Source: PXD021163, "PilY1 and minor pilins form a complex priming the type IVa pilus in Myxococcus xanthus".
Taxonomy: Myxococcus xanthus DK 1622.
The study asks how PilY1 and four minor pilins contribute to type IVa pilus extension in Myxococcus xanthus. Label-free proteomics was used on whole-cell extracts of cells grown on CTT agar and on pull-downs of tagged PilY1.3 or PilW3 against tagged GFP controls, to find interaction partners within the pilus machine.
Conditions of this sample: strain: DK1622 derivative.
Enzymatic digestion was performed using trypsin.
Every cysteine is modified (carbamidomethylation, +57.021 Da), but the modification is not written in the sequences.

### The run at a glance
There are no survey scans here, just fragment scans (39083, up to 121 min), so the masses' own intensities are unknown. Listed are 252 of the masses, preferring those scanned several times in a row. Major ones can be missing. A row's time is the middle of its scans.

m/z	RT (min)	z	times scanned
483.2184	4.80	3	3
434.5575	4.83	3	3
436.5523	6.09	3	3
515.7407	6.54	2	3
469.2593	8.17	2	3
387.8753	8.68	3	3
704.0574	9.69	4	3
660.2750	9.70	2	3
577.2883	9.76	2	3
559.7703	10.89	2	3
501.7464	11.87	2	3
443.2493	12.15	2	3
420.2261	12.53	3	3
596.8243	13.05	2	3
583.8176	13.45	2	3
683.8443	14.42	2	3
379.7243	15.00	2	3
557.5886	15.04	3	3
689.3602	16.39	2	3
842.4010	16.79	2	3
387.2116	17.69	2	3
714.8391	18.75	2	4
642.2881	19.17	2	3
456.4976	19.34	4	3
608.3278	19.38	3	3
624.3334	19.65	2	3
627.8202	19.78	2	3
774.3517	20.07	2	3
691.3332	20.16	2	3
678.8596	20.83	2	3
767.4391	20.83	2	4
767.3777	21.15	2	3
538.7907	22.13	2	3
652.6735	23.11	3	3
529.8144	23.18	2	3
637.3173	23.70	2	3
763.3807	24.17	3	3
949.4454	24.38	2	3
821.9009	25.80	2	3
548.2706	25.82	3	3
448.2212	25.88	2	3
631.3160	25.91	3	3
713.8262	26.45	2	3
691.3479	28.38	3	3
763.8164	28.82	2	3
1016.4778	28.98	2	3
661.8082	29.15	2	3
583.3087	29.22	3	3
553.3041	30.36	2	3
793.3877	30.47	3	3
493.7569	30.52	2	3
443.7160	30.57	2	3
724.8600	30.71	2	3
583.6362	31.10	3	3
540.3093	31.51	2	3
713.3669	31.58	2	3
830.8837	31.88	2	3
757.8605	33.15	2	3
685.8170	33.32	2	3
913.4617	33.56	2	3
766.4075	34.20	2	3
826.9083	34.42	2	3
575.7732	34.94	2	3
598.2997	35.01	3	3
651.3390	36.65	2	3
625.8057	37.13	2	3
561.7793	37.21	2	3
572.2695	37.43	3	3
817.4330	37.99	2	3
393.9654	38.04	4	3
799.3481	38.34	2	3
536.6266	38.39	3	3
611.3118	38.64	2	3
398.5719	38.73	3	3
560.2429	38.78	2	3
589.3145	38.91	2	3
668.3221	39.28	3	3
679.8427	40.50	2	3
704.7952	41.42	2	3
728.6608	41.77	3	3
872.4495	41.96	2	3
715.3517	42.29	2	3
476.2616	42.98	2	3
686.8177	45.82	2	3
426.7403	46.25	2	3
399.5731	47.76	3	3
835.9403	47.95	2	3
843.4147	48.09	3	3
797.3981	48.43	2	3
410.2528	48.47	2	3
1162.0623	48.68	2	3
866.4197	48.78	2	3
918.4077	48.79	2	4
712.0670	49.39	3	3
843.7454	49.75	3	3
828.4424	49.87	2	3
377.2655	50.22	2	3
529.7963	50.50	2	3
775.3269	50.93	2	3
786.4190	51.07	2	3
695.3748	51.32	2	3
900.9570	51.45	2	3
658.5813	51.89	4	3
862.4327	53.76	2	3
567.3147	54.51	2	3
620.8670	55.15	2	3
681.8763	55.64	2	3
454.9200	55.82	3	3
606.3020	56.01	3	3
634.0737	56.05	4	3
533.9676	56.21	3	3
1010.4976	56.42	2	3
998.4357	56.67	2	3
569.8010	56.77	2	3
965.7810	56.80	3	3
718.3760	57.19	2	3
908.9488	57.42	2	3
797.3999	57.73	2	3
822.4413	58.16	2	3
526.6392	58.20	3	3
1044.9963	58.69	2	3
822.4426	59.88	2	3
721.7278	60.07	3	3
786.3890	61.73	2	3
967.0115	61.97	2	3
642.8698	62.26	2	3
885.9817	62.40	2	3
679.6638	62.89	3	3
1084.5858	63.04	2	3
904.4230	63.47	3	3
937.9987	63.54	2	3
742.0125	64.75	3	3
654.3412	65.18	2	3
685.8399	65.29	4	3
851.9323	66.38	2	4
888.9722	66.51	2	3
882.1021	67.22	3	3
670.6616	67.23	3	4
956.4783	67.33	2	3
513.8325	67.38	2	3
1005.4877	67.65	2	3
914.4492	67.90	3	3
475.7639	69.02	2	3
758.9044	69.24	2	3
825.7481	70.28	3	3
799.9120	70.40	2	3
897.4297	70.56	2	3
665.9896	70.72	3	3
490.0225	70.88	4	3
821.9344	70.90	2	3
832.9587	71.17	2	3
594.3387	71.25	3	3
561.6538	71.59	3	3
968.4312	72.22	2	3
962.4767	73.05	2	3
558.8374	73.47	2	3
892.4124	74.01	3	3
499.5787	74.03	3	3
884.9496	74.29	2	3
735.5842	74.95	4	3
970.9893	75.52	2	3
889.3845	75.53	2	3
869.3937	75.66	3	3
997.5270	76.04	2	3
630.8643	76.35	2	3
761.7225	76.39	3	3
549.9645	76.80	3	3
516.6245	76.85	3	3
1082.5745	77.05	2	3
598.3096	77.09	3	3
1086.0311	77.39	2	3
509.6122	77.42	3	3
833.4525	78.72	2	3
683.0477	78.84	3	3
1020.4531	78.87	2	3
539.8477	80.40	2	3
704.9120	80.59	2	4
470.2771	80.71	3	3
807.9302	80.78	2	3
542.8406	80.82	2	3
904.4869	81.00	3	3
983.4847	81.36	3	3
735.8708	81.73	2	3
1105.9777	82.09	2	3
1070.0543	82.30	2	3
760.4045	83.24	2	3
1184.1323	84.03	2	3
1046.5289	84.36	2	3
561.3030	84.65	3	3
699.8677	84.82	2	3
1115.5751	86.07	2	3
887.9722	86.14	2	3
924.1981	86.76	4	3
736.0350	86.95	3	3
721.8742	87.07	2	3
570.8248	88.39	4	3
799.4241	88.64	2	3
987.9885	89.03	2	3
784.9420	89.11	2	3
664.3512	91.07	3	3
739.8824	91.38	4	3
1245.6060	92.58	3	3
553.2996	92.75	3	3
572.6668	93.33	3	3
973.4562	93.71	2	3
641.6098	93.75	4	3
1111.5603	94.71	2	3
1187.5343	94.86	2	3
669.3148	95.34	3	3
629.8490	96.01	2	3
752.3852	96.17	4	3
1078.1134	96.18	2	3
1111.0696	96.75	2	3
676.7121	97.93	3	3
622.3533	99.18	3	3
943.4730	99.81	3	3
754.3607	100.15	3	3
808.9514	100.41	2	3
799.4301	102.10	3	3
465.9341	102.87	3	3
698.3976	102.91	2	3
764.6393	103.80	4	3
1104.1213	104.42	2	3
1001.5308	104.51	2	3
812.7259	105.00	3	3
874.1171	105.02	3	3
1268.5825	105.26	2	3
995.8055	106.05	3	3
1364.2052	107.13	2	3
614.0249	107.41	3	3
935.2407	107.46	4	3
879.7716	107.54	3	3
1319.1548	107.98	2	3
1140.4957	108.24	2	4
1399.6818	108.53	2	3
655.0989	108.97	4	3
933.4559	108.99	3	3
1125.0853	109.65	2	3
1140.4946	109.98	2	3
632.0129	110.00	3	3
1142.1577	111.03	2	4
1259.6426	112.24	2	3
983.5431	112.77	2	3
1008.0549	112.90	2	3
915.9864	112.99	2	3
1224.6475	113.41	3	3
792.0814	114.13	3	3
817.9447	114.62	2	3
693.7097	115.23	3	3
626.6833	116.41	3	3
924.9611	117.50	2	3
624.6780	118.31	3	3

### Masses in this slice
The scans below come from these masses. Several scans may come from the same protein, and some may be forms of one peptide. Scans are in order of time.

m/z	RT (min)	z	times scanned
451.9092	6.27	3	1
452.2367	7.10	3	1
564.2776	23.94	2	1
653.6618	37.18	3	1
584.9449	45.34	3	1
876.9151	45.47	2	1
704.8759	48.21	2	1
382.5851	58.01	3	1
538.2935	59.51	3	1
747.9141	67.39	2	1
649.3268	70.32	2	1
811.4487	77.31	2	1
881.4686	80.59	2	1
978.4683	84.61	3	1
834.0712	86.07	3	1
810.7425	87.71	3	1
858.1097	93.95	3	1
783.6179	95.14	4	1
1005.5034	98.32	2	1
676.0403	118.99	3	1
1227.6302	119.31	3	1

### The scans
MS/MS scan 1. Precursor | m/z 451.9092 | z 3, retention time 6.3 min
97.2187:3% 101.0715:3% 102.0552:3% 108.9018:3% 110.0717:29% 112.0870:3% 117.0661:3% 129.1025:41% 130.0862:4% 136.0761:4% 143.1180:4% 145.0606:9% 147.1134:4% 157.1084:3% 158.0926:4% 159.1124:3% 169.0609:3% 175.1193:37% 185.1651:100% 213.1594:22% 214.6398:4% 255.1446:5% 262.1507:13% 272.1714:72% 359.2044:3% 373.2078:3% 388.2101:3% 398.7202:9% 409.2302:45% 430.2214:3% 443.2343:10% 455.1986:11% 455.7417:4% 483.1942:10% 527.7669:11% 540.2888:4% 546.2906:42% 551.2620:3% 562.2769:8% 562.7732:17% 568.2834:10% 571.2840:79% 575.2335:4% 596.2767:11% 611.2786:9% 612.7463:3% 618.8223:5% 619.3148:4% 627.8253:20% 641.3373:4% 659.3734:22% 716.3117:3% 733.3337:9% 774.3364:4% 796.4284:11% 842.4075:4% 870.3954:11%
Assignments: {"y1 +R": 175.1193, "y2 +P": 272.1714, "y3 +H": 409.2302, "y4 +H": 546.2906, "y5 +L": 659.3734, "y6 +H": 796.4284, "y6^2": 398.7202, "y7^2 +N": 455.7417, "y9^2 +GS": 527.7669, "y10^2 +S": 571.2840, "y11^2 +L": 627.8253, "b2 +VL": 213.1594, "y1-18": 157.1084, "y1-17": 158.0926, "y2-17": 255.1446, "y10-18^2": 562.2769, "y10-17^2": 562.7732, "y11-18^2": 618.8223, "y11-17^2": 619.3148, "a2": 185.1651, "internal-SG-28": 117.0661, "internal-SG": 145.0606, "internal-HLH": 388.2101, "Imm-H": 110.0717, "Imm-R-17": 112.0870}
Call: VLSGSNHLHHPR [99%]

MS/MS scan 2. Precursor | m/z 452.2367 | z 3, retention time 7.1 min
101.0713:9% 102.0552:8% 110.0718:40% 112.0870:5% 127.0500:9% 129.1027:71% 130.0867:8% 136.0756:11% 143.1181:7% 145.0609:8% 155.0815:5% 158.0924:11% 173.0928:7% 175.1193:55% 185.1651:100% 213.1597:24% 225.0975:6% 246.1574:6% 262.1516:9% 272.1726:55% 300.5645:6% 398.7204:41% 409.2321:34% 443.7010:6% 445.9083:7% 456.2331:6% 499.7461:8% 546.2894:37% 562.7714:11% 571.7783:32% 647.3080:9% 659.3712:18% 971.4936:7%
Relative to scan 1, this peptide measures about 0.98 Da heavier. The peaks in common include that scan's b2, y1, y2, y3, y4, y5 and y6^2. Shifted by that mass, divided by the ion's charge: that scan's y7^2 to 456.2331, y10^2 to 571.7783.
Assignments: {"y1 +R": 175.1193, "y2 +P": 272.1726, "y3 +H": 409.2321, "y4 +H": 546.2894, "y5 +L": 659.3712, "y6^2 +H": 398.7204, "y7^2 +N[+0.9840]": 456.2331, "y8^2 +S": 499.7461, "y10^2 +SG": 571.7783, "b2 +VL": 213.1597, "y1-17": 158.0924, "y10-18^2": 562.7714, "a2": 185.1651, "internal-SG-18": 127.0500, "internal-SG": 145.0609, "Imm-H": 110.0718, "Imm-R-17": 112.0870}
Call: VLSGSN[+0.9840]HLHHPR [99%]

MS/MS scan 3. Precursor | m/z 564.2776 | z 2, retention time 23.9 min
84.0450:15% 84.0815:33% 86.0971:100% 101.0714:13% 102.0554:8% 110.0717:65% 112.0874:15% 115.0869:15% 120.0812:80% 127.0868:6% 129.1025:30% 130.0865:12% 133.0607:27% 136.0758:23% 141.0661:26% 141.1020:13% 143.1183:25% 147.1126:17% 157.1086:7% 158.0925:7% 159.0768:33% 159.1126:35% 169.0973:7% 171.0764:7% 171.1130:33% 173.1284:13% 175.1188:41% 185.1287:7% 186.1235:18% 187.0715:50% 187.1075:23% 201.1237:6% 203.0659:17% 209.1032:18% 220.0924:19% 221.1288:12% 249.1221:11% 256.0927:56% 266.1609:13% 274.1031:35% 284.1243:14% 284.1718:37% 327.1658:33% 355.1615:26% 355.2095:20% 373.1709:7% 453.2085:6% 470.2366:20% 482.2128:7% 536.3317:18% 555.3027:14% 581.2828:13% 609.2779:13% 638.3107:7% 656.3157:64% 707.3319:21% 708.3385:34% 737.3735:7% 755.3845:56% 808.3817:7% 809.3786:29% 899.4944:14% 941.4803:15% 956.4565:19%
Assignments: {"y1 +K": 147.1126, "y2 +H": 284.1718, "y3 +A": 355.2095, "y4 +D": 470.2366, "y5 +W": 656.3157, "y6 +V": 755.3845, "y8 +SV": 941.4803, "b2 +AD": 187.0715, "b3 +S": 274.1031, "b4 +V": 373.1709, "y1-18": 129.1025, "y1-17": 130.0865, "y2-18": 266.1609, "y4-17": 453.2085, "y5-18": 638.3107, "y6-18": 737.3735, "b3-18": 256.0927, "b4-18": 355.1615, "a2": 159.0768, "Imm-K-17": 84.0815, "Imm-H": 110.0717}
Call: ADSVVWDAHK [99%]

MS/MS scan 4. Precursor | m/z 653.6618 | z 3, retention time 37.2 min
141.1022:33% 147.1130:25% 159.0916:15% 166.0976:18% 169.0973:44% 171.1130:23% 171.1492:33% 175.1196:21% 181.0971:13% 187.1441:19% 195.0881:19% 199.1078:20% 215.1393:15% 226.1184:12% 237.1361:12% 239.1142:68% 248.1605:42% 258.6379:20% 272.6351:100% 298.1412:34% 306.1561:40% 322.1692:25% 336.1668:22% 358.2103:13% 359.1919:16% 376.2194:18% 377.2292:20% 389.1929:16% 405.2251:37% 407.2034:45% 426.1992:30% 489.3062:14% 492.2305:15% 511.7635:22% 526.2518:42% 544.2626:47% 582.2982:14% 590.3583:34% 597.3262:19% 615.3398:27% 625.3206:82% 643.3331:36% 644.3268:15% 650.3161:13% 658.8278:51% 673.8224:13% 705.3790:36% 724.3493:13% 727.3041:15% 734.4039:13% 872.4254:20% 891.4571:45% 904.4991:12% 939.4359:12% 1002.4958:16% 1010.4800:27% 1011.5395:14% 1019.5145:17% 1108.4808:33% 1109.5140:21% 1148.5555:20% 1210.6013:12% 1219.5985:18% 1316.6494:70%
Assignments: {"y1 +K": 147.1130, "y2 +T": 248.1605, "y3 +Q": 376.2194, "y4 +L": 489.3062, "y6 +DT": 705.3790, "y7 +W": 891.4571, "y8 +Q": 1019.5145, "y9 +E": 1148.5555, "y10 +A": 1219.5985, "y11 +P": 1316.6494, "y11^2": 658.8278, "b2 +HT": 239.1142, "b3 +P": 336.1668, "b4 +A": 407.2034, "b5 +H": 544.2626, "b5^2": 272.6351, "b6 +V": 643.3331, "b6^2": 322.1692, "y3-18": 358.2103, "y3-17": 359.1919, "y8-17": 1002.4958, "y11-17^2": 650.3161, "b4-18": 389.1929, "b5-18": 526.2518, "b6-18": 625.3206, "a6": 615.3398, "internal-PA-28": 141.1022, "internal-PA": 169.0973, "internal-TP-28": 171.1130, "internal-TP-18": 181.0971, "internal-TL-28": 187.1441, "internal-TP": 199.1078, "internal-TL": 215.1393, "internal-HV": 237.1361, "internal-PAE": 298.1412, "internal-PAH": 306.1561, "internal-PAHV": 405.2251, "internal-PAEQ": 426.1992, "internal-PAEQWD": 727.3041, "Imm-W": 159.0916}
Call: HTPAHVPAEQWDTLQTK [99%]

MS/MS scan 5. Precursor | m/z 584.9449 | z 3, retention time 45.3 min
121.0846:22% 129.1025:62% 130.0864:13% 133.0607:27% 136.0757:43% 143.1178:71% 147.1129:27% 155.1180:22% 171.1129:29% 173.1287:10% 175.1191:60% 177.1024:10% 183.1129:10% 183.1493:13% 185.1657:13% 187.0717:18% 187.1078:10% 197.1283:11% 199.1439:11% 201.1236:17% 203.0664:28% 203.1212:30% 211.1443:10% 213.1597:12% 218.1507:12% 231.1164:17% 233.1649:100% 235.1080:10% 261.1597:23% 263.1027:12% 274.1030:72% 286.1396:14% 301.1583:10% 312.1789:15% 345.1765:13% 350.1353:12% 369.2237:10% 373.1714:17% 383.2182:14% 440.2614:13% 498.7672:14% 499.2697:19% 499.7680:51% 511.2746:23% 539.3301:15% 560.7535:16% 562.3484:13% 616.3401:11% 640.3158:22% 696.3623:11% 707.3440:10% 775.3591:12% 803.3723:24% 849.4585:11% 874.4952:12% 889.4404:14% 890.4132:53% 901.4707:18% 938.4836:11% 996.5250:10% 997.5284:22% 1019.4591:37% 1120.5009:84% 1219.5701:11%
Assignments: {"y1 +R": 175.1191, "y2 +H": 312.1789, "y3 +A": 383.2182, "y4 +Q": 511.2746, "y5 +E": 640.3158, "y6 +Y": 803.3723, "y7 +S": 890.4132, "y8 +E": 1019.4591, "y9 +T": 1120.5009, "y9^2": 560.7535, "y10 +V": 1219.5701, "b2 +LF": 261.1597, "a2": 233.1649, "internal-SDA": 274.1030, "internal-DAV": 286.1396, "internal-FSD": 350.1353, "internal-SDAV": 373.1714, "Imm-Y": 136.0757}
Call: LFSDAVTESYEQAHR [99%]

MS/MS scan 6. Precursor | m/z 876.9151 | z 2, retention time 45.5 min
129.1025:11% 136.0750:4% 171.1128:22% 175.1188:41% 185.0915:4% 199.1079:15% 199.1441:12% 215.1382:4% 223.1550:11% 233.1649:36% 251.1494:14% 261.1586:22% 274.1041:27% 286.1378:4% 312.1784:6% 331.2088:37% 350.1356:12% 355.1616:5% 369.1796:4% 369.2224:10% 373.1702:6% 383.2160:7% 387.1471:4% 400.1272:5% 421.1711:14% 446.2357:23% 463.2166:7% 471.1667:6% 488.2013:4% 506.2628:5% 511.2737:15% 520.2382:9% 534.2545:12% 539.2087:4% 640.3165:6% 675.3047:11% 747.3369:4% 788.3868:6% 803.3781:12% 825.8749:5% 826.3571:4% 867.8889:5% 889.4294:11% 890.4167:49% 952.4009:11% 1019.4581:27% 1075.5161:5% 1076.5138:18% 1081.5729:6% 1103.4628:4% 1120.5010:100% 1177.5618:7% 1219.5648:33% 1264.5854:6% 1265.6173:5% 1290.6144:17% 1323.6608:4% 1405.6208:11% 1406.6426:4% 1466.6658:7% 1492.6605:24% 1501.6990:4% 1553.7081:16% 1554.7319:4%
The same neutral mass as scan 5, in a different charge state and at about the same time. The peaks in common include scan 5's y3, y4, y5, y6, y7, y8, y9 and y10.
Assignments: {"y1 +R": 175.1188, "y2 +H": 312.1784, "y3 +A": 383.2160, "y4 +Q": 511.2737, "y5 +E": 640.3165, "y6 +Y": 803.3781, "y7 +S": 890.4167, "y8 +E": 1019.4581, "y9 +T": 1120.5010, "y10 +V": 1219.5648, "y11 +A": 1290.6144, "y12 +D": 1405.6208, "y13 +S": 1492.6605, "b2 +LF": 261.1586, "b4 +SD": 463.2166, "b5 +A": 534.2545, "y9-17": 1103.4628, "a2": 233.1649, "a5": 506.2628, "internal-AV": 171.1128, "internal-SDA": 274.1041, "internal-FSD": 350.1356, "internal-YEQ": 421.1711, "Imm-Y": 136.0750}
Call: LFSDAVTESYEQAHR [99%]
Looks chimeric with: TPSSDSTWTLNDDGVR (2+, m/z 875.90): b2 199.1079, b3 286.1378, y3 331.2088, b4 373.1702, y4 446.2357, b5 488.2013, y6 675.3047, y7 788.3868, y9 1075.5161

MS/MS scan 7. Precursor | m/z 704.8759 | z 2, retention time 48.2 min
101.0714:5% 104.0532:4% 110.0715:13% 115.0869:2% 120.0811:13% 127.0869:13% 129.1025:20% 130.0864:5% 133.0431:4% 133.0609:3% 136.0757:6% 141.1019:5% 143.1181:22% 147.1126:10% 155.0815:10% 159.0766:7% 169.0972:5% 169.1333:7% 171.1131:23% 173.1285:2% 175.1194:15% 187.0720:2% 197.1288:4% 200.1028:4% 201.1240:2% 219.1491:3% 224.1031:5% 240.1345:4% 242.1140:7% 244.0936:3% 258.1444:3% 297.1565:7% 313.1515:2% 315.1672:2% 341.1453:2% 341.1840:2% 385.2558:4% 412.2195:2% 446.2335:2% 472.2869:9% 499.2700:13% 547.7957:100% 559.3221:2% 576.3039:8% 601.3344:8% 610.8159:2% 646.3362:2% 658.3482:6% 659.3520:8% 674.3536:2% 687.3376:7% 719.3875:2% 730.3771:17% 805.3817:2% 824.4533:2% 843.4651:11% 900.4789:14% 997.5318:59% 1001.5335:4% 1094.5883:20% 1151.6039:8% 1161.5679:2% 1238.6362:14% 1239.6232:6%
Assignments: {"y1 +R": 175.1194, "y3 +PL": 385.2558, "y4 +S": 472.2869, "y5 +E": 601.3344, "y6 +E": 730.3771, "y7 +L": 843.4651, "y8 +G": 900.4789, "y9 +P": 997.5318, "y9^2": 499.2700, "y10 +P": 1094.5883, "y10^2": 547.7957, "y11 +G": 1151.6039, "y11^2": 576.3039, "y12 +S": 1238.6362, "b2 +VA": 171.1131, "b3 +S": 258.1444, "b4 +G": 315.1672, "b5 +P": 412.2195, "y12-18^2": 610.8159, "y13-18^2": 646.3362, "b3-18": 240.1345, "b4-18": 297.1565, "a2": 143.1181, "internal-GP-28": 127.0869, "internal-GP": 155.0815, "internal-AS": 159.0766, "internal-SGP-18": 224.1031, "internal-SGP": 242.1140, "internal-ASGP": 313.1515}
Call: VASGPPGLEESPLR [99%]

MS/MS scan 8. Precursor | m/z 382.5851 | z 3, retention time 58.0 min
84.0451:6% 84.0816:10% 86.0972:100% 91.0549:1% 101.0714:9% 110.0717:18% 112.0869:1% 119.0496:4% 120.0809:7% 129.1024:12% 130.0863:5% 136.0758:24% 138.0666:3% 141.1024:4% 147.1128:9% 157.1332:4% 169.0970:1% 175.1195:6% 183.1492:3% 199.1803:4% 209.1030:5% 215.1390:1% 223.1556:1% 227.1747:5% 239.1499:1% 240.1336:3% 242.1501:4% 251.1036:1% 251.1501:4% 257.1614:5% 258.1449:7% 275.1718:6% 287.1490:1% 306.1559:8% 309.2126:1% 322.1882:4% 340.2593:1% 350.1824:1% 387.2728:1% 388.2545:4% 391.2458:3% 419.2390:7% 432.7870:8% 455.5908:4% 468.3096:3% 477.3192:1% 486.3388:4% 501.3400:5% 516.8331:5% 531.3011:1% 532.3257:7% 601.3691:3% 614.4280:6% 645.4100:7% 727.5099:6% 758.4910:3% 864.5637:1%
Assignments: {"y1 +K": 147.1128, "y2 +Q": 275.1718, "y3 +L": 388.2545, "y4 +L": 501.3400, "y5 +L": 614.4280, "y6 +L": 727.5099, "y7 +H": 864.5637, "y7^2": 432.7870, "y8^2 +A": 468.3096, "y9^2 +P": 516.8331, "b4": 419.2390, "b5 +L": 532.3257, "b6 +L": 645.4100, "b7 +L": 758.4910, "y1-18": 129.1024, "y1-17": 130.0863, "y2-18": 257.1614, "y2-17": 258.1449, "a2": 183.1492, "a4": 391.2458, "internal-PA-28": 141.1024, "internal-PA": 169.0970, "internal-LL-28": 199.1803, "internal-AH": 209.1030, "internal-HL-28": 223.1556, "internal-LL": 227.1747, "internal-LQ": 242.1501, "internal-HL": 251.1501, "internal-PAH": 306.1559, "internal-AHL": 322.1882, "internal-LLL": 340.2593, "internal-HLLL": 477.3192, "Imm-Q-17": 84.0451, "Imm-K-17": 84.0816, "Imm-L/I": 86.0972, "Imm-Q": 101.0714, "Imm-H": 110.0717}
Call: LPAHLLLLQK [99%]

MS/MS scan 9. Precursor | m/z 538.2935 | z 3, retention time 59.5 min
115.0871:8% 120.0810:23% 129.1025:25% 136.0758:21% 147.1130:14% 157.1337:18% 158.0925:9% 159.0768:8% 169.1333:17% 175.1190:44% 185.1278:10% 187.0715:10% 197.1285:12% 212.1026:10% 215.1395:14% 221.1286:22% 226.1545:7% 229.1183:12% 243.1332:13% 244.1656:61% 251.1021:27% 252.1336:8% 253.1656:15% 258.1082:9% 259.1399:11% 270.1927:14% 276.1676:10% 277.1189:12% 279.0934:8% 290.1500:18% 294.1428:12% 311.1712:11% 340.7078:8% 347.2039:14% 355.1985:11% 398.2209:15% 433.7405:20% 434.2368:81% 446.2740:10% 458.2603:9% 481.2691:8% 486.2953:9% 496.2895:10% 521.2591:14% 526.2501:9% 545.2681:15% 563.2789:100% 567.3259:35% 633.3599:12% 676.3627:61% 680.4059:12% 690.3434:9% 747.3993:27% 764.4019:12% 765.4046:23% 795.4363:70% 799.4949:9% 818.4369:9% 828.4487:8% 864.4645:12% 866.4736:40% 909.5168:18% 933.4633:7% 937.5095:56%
Assignments: {"y1 +R": 175.1190, "y2 +T": 276.1676, "y3 +A": 347.2039, "y4 +S": 434.2368, "y5 +E": 563.2789, "y6 +L": 676.3627, "y7 +A": 747.3993, "y8 +A": 818.4369, "y9 +D": 933.4633, "b2 +LR": 270.1927, "b4 +PE": 496.2895, "b5 +A": 567.3259, "b6 +L": 680.4059, "b6^2": 340.7078, "b7 +D": 795.4363, "b7^2": 398.2209, "b8 +A": 866.4736, "b8^2": 433.7405, "b9 +A": 937.5095, "y1-17": 158.0925, "y2-17": 259.1399, "y5-18": 545.2681, "b2-17": 253.1656, "a9": 909.5168, "internal-AL-28": 157.1337, "internal-SA": 159.0768, "internal-AL": 185.1278, "internal-DA": 187.0715, "internal-LE-28": 215.1395, "internal-LD": 229.1183, "internal-LE": 243.1332, "internal-DAA": 258.1082, "internal-PEALD": 526.2501}
Call: LRPEALDAALESATR [99%]
Looks chimeric with: NPVMFLEPK (2+, m/z 537.79): y1 147.1130, b2 212.1026, y2 244.1656, b3 311.1712, y4 486.2953, y5 633.3599, y6 764.4019

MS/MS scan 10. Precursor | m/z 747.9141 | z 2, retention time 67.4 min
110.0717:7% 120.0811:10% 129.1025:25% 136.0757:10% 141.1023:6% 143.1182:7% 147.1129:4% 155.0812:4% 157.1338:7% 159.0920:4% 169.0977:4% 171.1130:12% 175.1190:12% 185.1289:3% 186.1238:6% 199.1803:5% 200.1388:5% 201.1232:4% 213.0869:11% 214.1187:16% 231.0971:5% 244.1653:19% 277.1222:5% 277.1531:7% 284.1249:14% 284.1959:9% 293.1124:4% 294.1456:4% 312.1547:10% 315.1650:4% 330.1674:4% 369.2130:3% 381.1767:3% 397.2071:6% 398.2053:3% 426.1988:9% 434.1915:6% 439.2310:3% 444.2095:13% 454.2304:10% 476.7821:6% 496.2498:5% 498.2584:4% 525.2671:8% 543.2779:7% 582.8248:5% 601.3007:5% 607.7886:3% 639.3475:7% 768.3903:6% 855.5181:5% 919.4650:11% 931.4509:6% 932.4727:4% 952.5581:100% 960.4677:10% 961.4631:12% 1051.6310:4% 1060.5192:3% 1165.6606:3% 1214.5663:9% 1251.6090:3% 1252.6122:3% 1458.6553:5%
Assignments: {"y1 +R": 175.1190, "y10": 952.5581, "y10^2": 476.7821, "y11 +V": 1051.6310, "y12 +N": 1165.6606, "b2 +ET": 231.0971, "b3 +V": 330.1674, "b4 +N": 444.2095, "b5 +V": 543.2779, "b2-18": 213.0869, "b3-18": 312.1547, "b4-18": 426.1988, "b5-18": 525.2671, "internal-TVN": 315.1650, "internal-PLGT": 369.2130}
Call: ETVNVPGPLGTIAAR [90%]

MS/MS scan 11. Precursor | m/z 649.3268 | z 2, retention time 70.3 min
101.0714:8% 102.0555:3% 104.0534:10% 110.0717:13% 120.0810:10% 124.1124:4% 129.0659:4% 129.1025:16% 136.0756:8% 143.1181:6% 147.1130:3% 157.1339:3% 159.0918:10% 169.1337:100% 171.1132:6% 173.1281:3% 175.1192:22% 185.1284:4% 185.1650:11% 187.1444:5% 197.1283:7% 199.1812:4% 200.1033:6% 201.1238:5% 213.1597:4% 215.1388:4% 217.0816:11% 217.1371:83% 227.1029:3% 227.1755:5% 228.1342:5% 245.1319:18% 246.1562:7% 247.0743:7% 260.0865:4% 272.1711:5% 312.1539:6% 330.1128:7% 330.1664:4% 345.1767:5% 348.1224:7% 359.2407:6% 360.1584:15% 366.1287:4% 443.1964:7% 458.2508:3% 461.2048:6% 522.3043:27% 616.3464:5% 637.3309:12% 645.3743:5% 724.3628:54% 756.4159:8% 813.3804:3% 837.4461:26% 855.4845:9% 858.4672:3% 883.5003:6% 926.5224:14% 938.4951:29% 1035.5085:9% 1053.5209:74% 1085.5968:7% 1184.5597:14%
Assignments: {"y1 +R": 175.1192, "y2 +A": 246.1562, "y3 +L": 359.2407, "y4 +Y": 522.3043, "y5 +D": 637.3309, "y6 +S": 724.3628, "y7 +L": 837.4461, "y8 +T": 938.4951, "y9 +D": 1053.5209, "y10 +M": 1184.5597, "b2 +LM": 245.1319, "b3 +D": 360.1584, "b4 +T": 461.2048, "y9-18": 1035.5085, "b4-18": 443.1964, "a2": 217.1371, "internal-LA-28": 157.1339, "internal-LS-28": 173.1281, "internal-LA": 185.1284, "internal-TL-28": 187.1444, "internal-TL-18": 197.1283, "internal-LS": 201.1238, "internal-TL": 215.1388, "internal-DT": 217.0816, "internal-MD": 247.0743, "internal-DTL-18": 312.1539, "internal-MDT-18": 330.1128, "internal-DTL": 330.1664, "internal-MDT": 348.1224, "internal-SDY": 366.1287, "Imm-M": 104.0534, "Imm-Y": 136.0756}
Call: LMDTLSDYLAR [99%]
Looks chimeric with: SDGIAVNAIWPR (2+, m/z 649.85): b3 260.0865, y2 272.1711, y3 458.2508, y6 756.4159, y7 855.4845, y8 926.5224

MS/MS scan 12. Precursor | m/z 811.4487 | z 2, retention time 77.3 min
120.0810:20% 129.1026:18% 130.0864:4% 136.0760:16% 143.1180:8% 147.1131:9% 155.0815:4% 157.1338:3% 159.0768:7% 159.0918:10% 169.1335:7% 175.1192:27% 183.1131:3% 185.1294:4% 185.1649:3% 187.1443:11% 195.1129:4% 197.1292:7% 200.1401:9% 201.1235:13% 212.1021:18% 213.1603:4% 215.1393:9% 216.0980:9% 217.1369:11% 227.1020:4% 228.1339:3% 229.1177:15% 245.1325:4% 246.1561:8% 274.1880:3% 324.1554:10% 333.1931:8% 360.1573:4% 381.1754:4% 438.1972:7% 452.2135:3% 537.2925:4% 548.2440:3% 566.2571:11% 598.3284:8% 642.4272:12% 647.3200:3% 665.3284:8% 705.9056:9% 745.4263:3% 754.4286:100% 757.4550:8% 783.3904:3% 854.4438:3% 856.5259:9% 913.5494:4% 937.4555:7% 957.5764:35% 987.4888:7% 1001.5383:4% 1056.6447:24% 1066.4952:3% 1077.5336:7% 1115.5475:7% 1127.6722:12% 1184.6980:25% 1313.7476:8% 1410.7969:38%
Assignments: {"y1 +R": 175.1192, "y2 +A": 246.1561, "y6": 642.4272, "y7 +D": 757.4550, "y8 +V": 856.5259, "y9 +T": 957.5764, "y10 +V": 1056.6447, "y11 +A": 1127.6722, "y12 +G": 1184.6980, "y13 +E": 1313.7476, "y14 +P": 1410.7969, "y14^2": 705.9056, "y15^2 +P": 754.4286, "b3 +GGP": 212.1021, "b5 +PE": 438.1972, "b7 +GA": 566.2571, "b8 +V": 665.3284, "y15-18^2": 745.4263, "b7-18": 548.2440, "b8-18": 647.3200, "internal-GP": 155.0815, "internal-AL-28": 157.1338, "internal-VT-18": 183.1131, "internal-AL": 185.1294, "internal-LV-28": 185.1649, "internal-PP": 195.1129, "internal-VT": 201.1235, "internal-LV": 213.1603, "internal-PE": 227.1020, "internal-GAV": 228.1339, "internal-PPE": 324.1554, "internal-GPPE": 381.1754, "internal-PPEGA": 452.2135}
Call: GGPPEGAVTVDALVLAR [99%]

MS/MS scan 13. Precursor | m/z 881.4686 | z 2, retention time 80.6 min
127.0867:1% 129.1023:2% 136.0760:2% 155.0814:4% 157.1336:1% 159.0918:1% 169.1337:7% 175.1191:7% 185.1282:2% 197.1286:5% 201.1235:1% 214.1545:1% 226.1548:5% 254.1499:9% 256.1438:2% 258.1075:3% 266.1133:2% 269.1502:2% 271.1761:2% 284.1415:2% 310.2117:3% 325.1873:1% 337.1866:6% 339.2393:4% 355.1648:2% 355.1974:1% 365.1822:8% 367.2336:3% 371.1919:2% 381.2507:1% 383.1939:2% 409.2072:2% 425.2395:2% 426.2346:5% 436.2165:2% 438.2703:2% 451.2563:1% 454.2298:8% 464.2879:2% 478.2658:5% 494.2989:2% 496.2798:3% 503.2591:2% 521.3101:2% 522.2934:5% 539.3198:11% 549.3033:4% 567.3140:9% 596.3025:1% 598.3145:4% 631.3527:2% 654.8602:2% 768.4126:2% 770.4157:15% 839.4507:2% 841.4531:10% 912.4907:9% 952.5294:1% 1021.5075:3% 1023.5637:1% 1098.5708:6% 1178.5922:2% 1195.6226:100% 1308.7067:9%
Assignments: {"y1 +R": 175.1191, "y4 +NVD": 503.2591, "y7 +PAV": 770.4157, "y8 +A": 841.4531, "y9 +A": 912.4907, "y10 +W": 1098.5708, "y11 +P": 1195.6226, "y11^2": 598.3145, "y12 +L": 1308.7067, "y12^2": 654.8602, "b3 +AEG": 258.1075, "b4 +P": 355.1648, "b5 +V": 454.2298, "b6 +L": 567.3140, "y11-17": 1178.5922, "b5-18": 436.2165, "b6-18": 549.3033, "a5": 426.2346, "a6": 539.3198, "internal-GP-28": 127.0867, "internal-GP": 155.0814, "internal-PV-28": 169.1337, "internal-PV": 197.1286, "internal-GPV": 254.1499, "internal-PW-28": 256.1438, "internal-PW": 284.1415, "internal-PVL": 310.2117, "internal-GPVL": 367.2336, "internal-EGPV": 383.1939, "internal-PAVNVD": 596.3025, "Imm-W": 159.0918}
Call: AEGPVLPWAAPAVNVDR [99%]

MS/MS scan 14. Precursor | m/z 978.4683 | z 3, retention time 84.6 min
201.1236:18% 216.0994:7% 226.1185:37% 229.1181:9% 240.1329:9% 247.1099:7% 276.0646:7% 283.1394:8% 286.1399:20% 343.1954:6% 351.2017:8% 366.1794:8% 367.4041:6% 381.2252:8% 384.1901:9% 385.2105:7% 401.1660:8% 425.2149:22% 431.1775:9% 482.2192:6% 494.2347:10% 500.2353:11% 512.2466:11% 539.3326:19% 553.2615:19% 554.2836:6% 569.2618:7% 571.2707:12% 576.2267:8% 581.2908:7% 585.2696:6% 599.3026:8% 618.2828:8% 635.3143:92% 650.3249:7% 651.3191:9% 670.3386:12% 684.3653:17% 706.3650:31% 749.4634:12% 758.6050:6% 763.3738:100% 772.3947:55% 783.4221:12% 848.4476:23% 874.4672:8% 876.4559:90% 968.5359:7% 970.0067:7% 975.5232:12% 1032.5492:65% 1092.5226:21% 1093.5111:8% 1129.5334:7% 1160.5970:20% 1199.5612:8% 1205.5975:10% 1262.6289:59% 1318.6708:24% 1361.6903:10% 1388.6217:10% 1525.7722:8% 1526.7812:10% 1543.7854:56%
Assignments: {"y5": 635.3143, "y7 +GA": 763.3738, "y8 +L": 876.4559, "y9 +V": 975.5232, "y10 +G": 1032.5492, "y11 +Q": 1160.5970, "y13 +GT": 1318.6708, "y15 +PQ": 1543.7854, "y15^2": 772.3947, "b2 +VE": 229.1181, "b3 +G": 286.1399, "b4 +V": 385.2105, "b5 +D": 500.2353, "b6 +V": 599.3026, "b7 +A": 670.3386, "b8 +I": 783.4221, "b11 +CDA": 1129.5334, "b13 +CV": 1388.6217, "y5-17": 618.2828, "y13-17^2": 651.3191, "y15-18": 1525.7722, "b5-18": 482.2192, "b6-18": 581.2908, "a2": 201.1236, "internal-PQ": 226.1185, "internal-CD": 276.0646, "internal-PQG": 283.1394, "internal-PQGT": 384.1901, "internal-EGVD": 401.1660, "internal-PQGTQ": 512.2466, "y15-18+i": 1526.7812}
Call: VEGVDVAICDACVPQGTQGVLGAPFSER at M+2 [99%]

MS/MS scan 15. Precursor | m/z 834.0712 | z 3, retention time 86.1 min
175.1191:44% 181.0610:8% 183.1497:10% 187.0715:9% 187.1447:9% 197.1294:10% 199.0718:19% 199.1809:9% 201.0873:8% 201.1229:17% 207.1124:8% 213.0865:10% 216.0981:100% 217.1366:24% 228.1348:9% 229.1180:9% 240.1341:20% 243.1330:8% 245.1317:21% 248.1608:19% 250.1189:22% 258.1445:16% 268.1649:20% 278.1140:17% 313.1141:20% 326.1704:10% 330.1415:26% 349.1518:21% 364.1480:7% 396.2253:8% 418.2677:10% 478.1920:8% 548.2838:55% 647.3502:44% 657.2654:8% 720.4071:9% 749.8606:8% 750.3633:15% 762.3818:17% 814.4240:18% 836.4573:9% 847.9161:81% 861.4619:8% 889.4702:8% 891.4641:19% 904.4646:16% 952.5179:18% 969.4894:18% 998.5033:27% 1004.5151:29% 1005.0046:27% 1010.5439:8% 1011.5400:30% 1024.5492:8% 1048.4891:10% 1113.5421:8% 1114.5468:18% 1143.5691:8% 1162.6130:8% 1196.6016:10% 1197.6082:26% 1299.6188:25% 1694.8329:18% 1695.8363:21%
Assignments: {"y1 +R": 175.1191, "y4 +PFE": 548.2838, "y5 +V": 647.3502, "y6 +D": 762.3818, "y7 +V": 861.4619, "y8 +H": 998.5033, "y9 +D": 1113.5421, "y10 +W": 1299.6188, "y12^2 +AQ": 749.8606, "y14 +PV": 1694.8329, "y14^2": 847.9161, "y15^2 +L": 904.4646, "y17^2 +AE": 1004.5151, "b2 +SQ": 216.0981, "b3 +N": 330.1415, "b2-17": 199.0718, "b3-17": 313.1141, "internal-PV": 197.1294, "internal-AE": 201.0873, "internal-EL": 243.1330, "internal-NY-28": 250.1189, "internal-PVA": 268.1649, "internal-NY": 278.1140, "internal-NYA": 349.1518, "internal-PVAQ": 396.2253, "internal-NYAE": 478.1920, "y14+i": 1695.8363}
Call: SQNYAELPVAQWDHVDVPFER [99%]

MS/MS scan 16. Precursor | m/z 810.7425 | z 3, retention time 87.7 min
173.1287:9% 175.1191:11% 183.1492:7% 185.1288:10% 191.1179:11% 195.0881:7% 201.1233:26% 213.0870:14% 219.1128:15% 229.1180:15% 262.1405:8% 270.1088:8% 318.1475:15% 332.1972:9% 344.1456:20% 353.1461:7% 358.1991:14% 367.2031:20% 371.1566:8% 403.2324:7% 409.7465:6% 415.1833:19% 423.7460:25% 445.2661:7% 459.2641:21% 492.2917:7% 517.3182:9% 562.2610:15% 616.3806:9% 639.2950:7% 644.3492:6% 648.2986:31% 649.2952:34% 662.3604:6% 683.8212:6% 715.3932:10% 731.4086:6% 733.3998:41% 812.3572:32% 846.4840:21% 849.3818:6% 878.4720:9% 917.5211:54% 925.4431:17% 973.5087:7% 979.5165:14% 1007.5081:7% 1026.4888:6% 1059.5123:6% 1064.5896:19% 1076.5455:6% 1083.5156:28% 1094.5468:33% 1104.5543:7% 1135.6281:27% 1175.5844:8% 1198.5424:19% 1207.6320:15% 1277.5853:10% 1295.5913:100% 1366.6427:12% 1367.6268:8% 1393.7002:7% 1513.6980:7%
Assignments: {"y2 +DK": 262.1405, "y5 +GGW": 562.2610, "y6 +S": 649.2952, "y7 +Y": 812.3572, "y8 +L": 925.4431, "y9 +T": 1026.4888, "y10 +G": 1083.5156, "y11 +D": 1198.5424, "y12 +P": 1295.5913, "y12^2": 648.2986, "y13^2 +A": 683.8212, "y14 +F": 1513.6980, "b2 +GH": 195.0881, "b7": 662.3604, "b8 +A": 733.3998, "b8^2": 367.2031, "b9 +L": 846.4840, "b9^2": 423.7460, "b10 +A": 917.5211, "b10^2": 459.2641, "b11 +F": 1064.5896, "b12 +A": 1135.6281, "y12-18": 1277.5853, "y12-18^2": 639.2950, "b7-18": 644.3492, "b8-18": 715.3932, "b8-18^2": 358.1991, "internal-VT-28": 173.1287, "internal-AL": 185.1288, "internal-AF-28": 191.1179, "internal-VT": 201.1233, "internal-PD": 213.0870, "internal-AF": 219.1128, "internal-PDG": 270.1088, "internal-LAF": 332.1972, "internal-PDGT": 371.1566, "internal-ALAF": 403.2324}
Call: GHLGPVTALAFAPDGTLYSGGWDK [99%]

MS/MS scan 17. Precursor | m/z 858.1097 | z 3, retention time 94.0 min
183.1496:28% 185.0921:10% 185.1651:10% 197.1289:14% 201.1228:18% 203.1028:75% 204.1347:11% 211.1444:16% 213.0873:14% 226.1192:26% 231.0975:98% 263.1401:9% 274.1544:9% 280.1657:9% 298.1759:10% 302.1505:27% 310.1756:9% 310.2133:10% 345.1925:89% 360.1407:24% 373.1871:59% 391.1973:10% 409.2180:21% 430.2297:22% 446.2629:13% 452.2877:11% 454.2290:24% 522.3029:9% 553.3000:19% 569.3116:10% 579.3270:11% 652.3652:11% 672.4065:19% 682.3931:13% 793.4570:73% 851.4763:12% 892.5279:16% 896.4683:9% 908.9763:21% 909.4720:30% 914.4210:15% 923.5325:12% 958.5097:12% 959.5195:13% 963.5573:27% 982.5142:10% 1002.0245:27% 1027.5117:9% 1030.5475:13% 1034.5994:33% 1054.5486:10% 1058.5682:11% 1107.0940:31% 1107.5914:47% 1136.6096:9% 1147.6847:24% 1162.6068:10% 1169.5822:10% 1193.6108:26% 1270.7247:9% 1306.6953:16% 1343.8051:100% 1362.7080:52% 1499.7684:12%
Assignments: {"y2 +YK": 310.1756, "y4 +GS": 454.2290, "y5 +V": 553.3000, "y6 +V": 652.3652, "y10": 1136.6096, "y12 +PE": 1362.7080, "y13 +H": 1499.7684, "y16^2 +VAF": 908.9763, "y17^2 +V": 958.5097, "y18^2 +S": 1002.0245, "y19^2 +L": 1058.5682, "y20^2 +P": 1107.0940, "b2 +TE": 231.0975, "b3 +E": 360.1407, "y21-18^2": 1162.6068, "b2-18": 213.0873, "a2": 203.1028, "internal-PLS-18": 280.1657, "internal-PLS": 298.1759, "y16^2+i": 909.4720, "y20^2+i": 1107.5914}
Call: TEEPLSVVAFHPEGQWLVVGSYK [99%]
Looks chimeric with: APGFPVLAAVPHIIEGK (2+, m/z 858.50): y2 204.1347, b3 226.1192, b4 373.1871, y4 446.2629, b6 569.3116, b7 682.3931, y7 793.4570, y8 892.5279, b10 923.5325, y9 963.5573, y10 1034.5994, y11 1147.6847, b13 1270.7247, y13 1343.8051

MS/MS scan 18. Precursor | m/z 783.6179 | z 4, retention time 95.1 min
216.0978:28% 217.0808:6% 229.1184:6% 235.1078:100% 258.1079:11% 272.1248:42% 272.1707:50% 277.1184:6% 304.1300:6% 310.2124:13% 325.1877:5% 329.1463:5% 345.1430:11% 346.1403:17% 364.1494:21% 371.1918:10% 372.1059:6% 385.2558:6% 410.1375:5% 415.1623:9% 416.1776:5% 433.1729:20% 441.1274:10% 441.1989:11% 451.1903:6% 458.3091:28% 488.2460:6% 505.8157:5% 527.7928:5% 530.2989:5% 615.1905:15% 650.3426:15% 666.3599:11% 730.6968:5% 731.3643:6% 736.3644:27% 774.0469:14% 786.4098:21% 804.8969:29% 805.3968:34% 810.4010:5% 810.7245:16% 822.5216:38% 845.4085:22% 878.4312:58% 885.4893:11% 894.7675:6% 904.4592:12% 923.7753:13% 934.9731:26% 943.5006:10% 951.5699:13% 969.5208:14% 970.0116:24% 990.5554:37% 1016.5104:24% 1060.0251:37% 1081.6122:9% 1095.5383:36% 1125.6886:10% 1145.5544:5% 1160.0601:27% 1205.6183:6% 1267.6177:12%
Assignments: {"y4": 458.3091, "y8": 943.5006, "y11^2 +AER": 650.3426, "y13^2 +GD": 736.3644, "y14^2 +H": 804.8969, "y15^2 +F": 878.4312, "y16^2 +I": 934.9731, "y17^2 +Y": 1016.5104, "y18^2 +S": 1060.0251, "y19^2 +A": 1095.5383, "y19^3": 730.6968, "y20^2 +E": 1160.0601, "y22^2 +SQ": 1267.6177, "y22^3": 845.4085, "b2 +SF": 235.1078, "b3 +E": 364.1494, "b3-18": 346.1403, "b4-18": 433.1729, "internal-SQ": 216.0978, "internal-ES": 217.0808, "internal-QE": 258.1079, "internal-FE": 277.1184, "internal-QEA": 329.1463, "internal-SQE": 345.1430, "internal-SQEA": 416.1776, "y14^2+i": 805.3968}
Call: SFESFSQEASYIFHGDAERPWSDVALR [99%]

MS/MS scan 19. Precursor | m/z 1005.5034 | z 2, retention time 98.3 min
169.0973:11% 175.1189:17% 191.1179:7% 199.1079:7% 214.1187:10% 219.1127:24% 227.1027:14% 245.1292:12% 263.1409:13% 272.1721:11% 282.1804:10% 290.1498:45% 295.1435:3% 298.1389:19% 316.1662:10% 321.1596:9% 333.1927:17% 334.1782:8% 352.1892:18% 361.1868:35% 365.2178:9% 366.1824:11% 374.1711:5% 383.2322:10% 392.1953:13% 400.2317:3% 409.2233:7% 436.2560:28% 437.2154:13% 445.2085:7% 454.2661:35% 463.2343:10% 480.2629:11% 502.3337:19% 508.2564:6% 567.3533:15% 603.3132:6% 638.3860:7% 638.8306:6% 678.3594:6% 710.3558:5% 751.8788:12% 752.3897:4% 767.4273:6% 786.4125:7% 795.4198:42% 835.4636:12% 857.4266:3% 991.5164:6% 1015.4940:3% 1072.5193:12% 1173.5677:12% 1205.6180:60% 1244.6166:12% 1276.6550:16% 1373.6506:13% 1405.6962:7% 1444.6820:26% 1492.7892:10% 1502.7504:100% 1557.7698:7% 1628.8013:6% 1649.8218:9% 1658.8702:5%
Assignments: {"y1 +R": 175.1189, "y4 +LIT": 502.3337, "y7 +FAD": 835.4636, "y11": 1205.6180, "y11^2": 603.3132, "y12 +A": 1276.6550, "y12^2": 638.8306, "y13 +E": 1405.6962, "y14 +P": 1502.7504, "y14^2": 751.8788, "y15 +F": 1649.8218, "b2 +FA": 219.1127, "b3 +A": 290.1498, "b4 +A": 361.1868, "b5 +F": 508.2564, "a2": 191.1179, "a4": 333.1927, "a5": 480.2629, "internal-AP": 169.0973, "internal-PT": 199.1079, "internal-AAA": 214.1187, "internal-PE": 227.1027, "internal-FP": 245.1292, "internal-PEA": 298.1389, "internal-AFP": 316.1662, "internal-FPE": 374.1711, "internal-AFPE": 445.2085}
Call: FAAAFPEAPTGDFADLITR [99%]

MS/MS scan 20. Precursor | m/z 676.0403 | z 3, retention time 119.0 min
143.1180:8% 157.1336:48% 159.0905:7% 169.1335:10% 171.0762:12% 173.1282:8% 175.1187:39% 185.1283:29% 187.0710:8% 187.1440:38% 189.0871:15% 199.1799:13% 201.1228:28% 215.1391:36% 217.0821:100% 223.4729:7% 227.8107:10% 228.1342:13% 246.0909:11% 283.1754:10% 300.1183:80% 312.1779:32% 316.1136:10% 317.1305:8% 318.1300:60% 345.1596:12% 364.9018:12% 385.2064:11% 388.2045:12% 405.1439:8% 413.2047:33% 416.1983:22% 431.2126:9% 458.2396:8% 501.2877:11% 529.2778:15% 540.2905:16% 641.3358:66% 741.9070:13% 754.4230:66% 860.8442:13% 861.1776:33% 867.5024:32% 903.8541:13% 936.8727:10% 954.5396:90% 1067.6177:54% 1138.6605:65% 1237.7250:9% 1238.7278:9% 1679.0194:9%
Assignments: {"y1 +R": 175.1187, "y2 +H": 312.1779, "y4 +VE": 540.2905, "y5 +T": 641.3358, "y6 +L": 754.4230, "y7 +L": 867.5024, "y8 +S": 954.5396, "y9 +L": 1067.6177, "y10 +A": 1138.6605, "y11 +V": 1237.7250, "y14^2 +GGM": 741.9070, "b2 +TD": 217.0821, "b3 +T": 318.1300, "b4 +L": 431.2126, "b3-18": 300.1183, "b4-18": 413.2047, "a2": 189.0871, "internal-AL-28": 157.1336, "internal-LS-28": 173.1282, "internal-AL": 185.1283, "internal-TL-28": 187.1440, "internal-LS": 201.1228, "internal-TL": 215.1391, "internal-LGG": 228.1342, "internal-GGM": 246.0909, "internal-GGMV": 345.1596, "y11+i": 1238.7278}
Call: TDTLLGGMVALSLLTVEHR [99%]

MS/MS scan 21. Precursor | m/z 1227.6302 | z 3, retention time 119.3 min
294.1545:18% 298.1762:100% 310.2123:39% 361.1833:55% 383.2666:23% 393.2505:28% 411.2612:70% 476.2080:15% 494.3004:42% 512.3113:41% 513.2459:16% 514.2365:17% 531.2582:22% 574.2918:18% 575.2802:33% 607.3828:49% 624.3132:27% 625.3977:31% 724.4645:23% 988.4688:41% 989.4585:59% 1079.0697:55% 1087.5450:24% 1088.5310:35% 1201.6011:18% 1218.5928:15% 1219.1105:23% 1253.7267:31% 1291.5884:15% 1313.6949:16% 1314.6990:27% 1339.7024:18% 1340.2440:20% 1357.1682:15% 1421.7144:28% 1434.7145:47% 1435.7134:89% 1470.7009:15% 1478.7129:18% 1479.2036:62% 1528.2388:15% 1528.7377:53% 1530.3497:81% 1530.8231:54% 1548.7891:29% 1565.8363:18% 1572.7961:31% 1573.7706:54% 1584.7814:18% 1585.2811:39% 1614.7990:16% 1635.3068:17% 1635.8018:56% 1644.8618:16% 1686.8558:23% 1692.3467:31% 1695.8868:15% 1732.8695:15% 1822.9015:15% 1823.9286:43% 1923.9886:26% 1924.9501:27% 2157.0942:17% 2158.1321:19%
Assignments: none made
Call: no reliable match

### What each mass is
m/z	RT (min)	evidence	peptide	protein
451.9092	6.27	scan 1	VLSGSNHLHHPR	Decarboxylase, group II (Q1CXH3)
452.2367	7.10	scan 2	VLSGSN[+0.9840]HLHHPR	Decarboxylase, group II (Q1CXH3)
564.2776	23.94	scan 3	ADSVVWDAHK	Decarboxylase, group II (Q1CXH3)
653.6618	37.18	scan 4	HTPAHVPAEQWDTLQTK	Decarboxylase, group II (Q1CXH3)
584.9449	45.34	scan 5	LFSDAVTESYEQAHR	Decarboxylase, group II (Q1CXH3)
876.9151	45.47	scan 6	LFSDAVTESYEQAHR	Decarboxylase, group II (Q1CXH3)
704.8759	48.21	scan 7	VASGPPGLEESPLR	Uncharacterized protein (Q1D4K7)
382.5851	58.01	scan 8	LPAHLLLLQK	Uncharacterized protein (Q1D4K7)
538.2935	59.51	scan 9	LRPEALDAALESATR	Decarboxylase, group II (Q1CXH3)
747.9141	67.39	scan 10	ETVNVPGPLGTIAAR	WD domain G-beta repeat protein (Q1DEA5)
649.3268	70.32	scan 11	LMDTLSDYLAR	Decarboxylase, group II (Q1CXH3)
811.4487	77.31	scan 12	GGPPEGAVTVDALVLAR	WD domain G-beta repeat protein (Q1DEA5)
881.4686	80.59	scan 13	AEGPVLPWAAPAVNVDR	Decarboxylase, group II (Q1CXH3)
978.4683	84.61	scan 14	VEGVDVAICDACVPQGTQGVLGAPFSER at M+2	WD domain G-beta repeat protein (Q1DEA5)
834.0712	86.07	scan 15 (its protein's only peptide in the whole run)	SQNYAELPVAQWDHVDVPFER	DUF2326 domain-containing protein (Q1DB23) (rests on one peptide)
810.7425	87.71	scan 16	GHLGPVTALAFAPDGTLYSGGWDK	WD domain G-beta repeat protein (Q1DEA5)
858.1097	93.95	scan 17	TEEPLSVVAFHPEGQWLVVGSYK	WD domain G-beta repeat protein (Q1DEA5)
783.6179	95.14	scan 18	SFESFSQEASYIFHGDAERPWSDVALR	Decarboxylase, group II (Q1CXH3)
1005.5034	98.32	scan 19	FAAAFPEAPTGDFADLITR	Decarboxylase, group II (Q1CXH3)
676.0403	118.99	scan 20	TDTLLGGMVALSLLTVEHR	Uncharacterized protein (Q1D4K7)
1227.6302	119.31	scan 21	unlabelled	-

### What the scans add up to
- Scans 1, 2, 3, 4, 5, 6, 9, 11, 13, 18 and 19: 9 peptides of Decarboxylase, group II (MXAN_6783, Q1CXH3). These scans cover residues 24-34, 38-85, 218-232, 295-304, 323-349, 373-387 and 413-429 of its 480 residues.
- Scans 7, 8 and 20: 3 peptides of Uncharacterized protein (MXAN_4241, Q1D4K7). These scans cover residues 106-129 and 221-239 of its 401 residues.
- Scans 10, 12, 14, 16 and 17: 5 peptides of WD domain G-beta repeat protein (MXAN_0752, Q1DEA5). These scans cover residues 151-173, 192-215, 285-299, 313-340 and 358-374 of its 547 residues.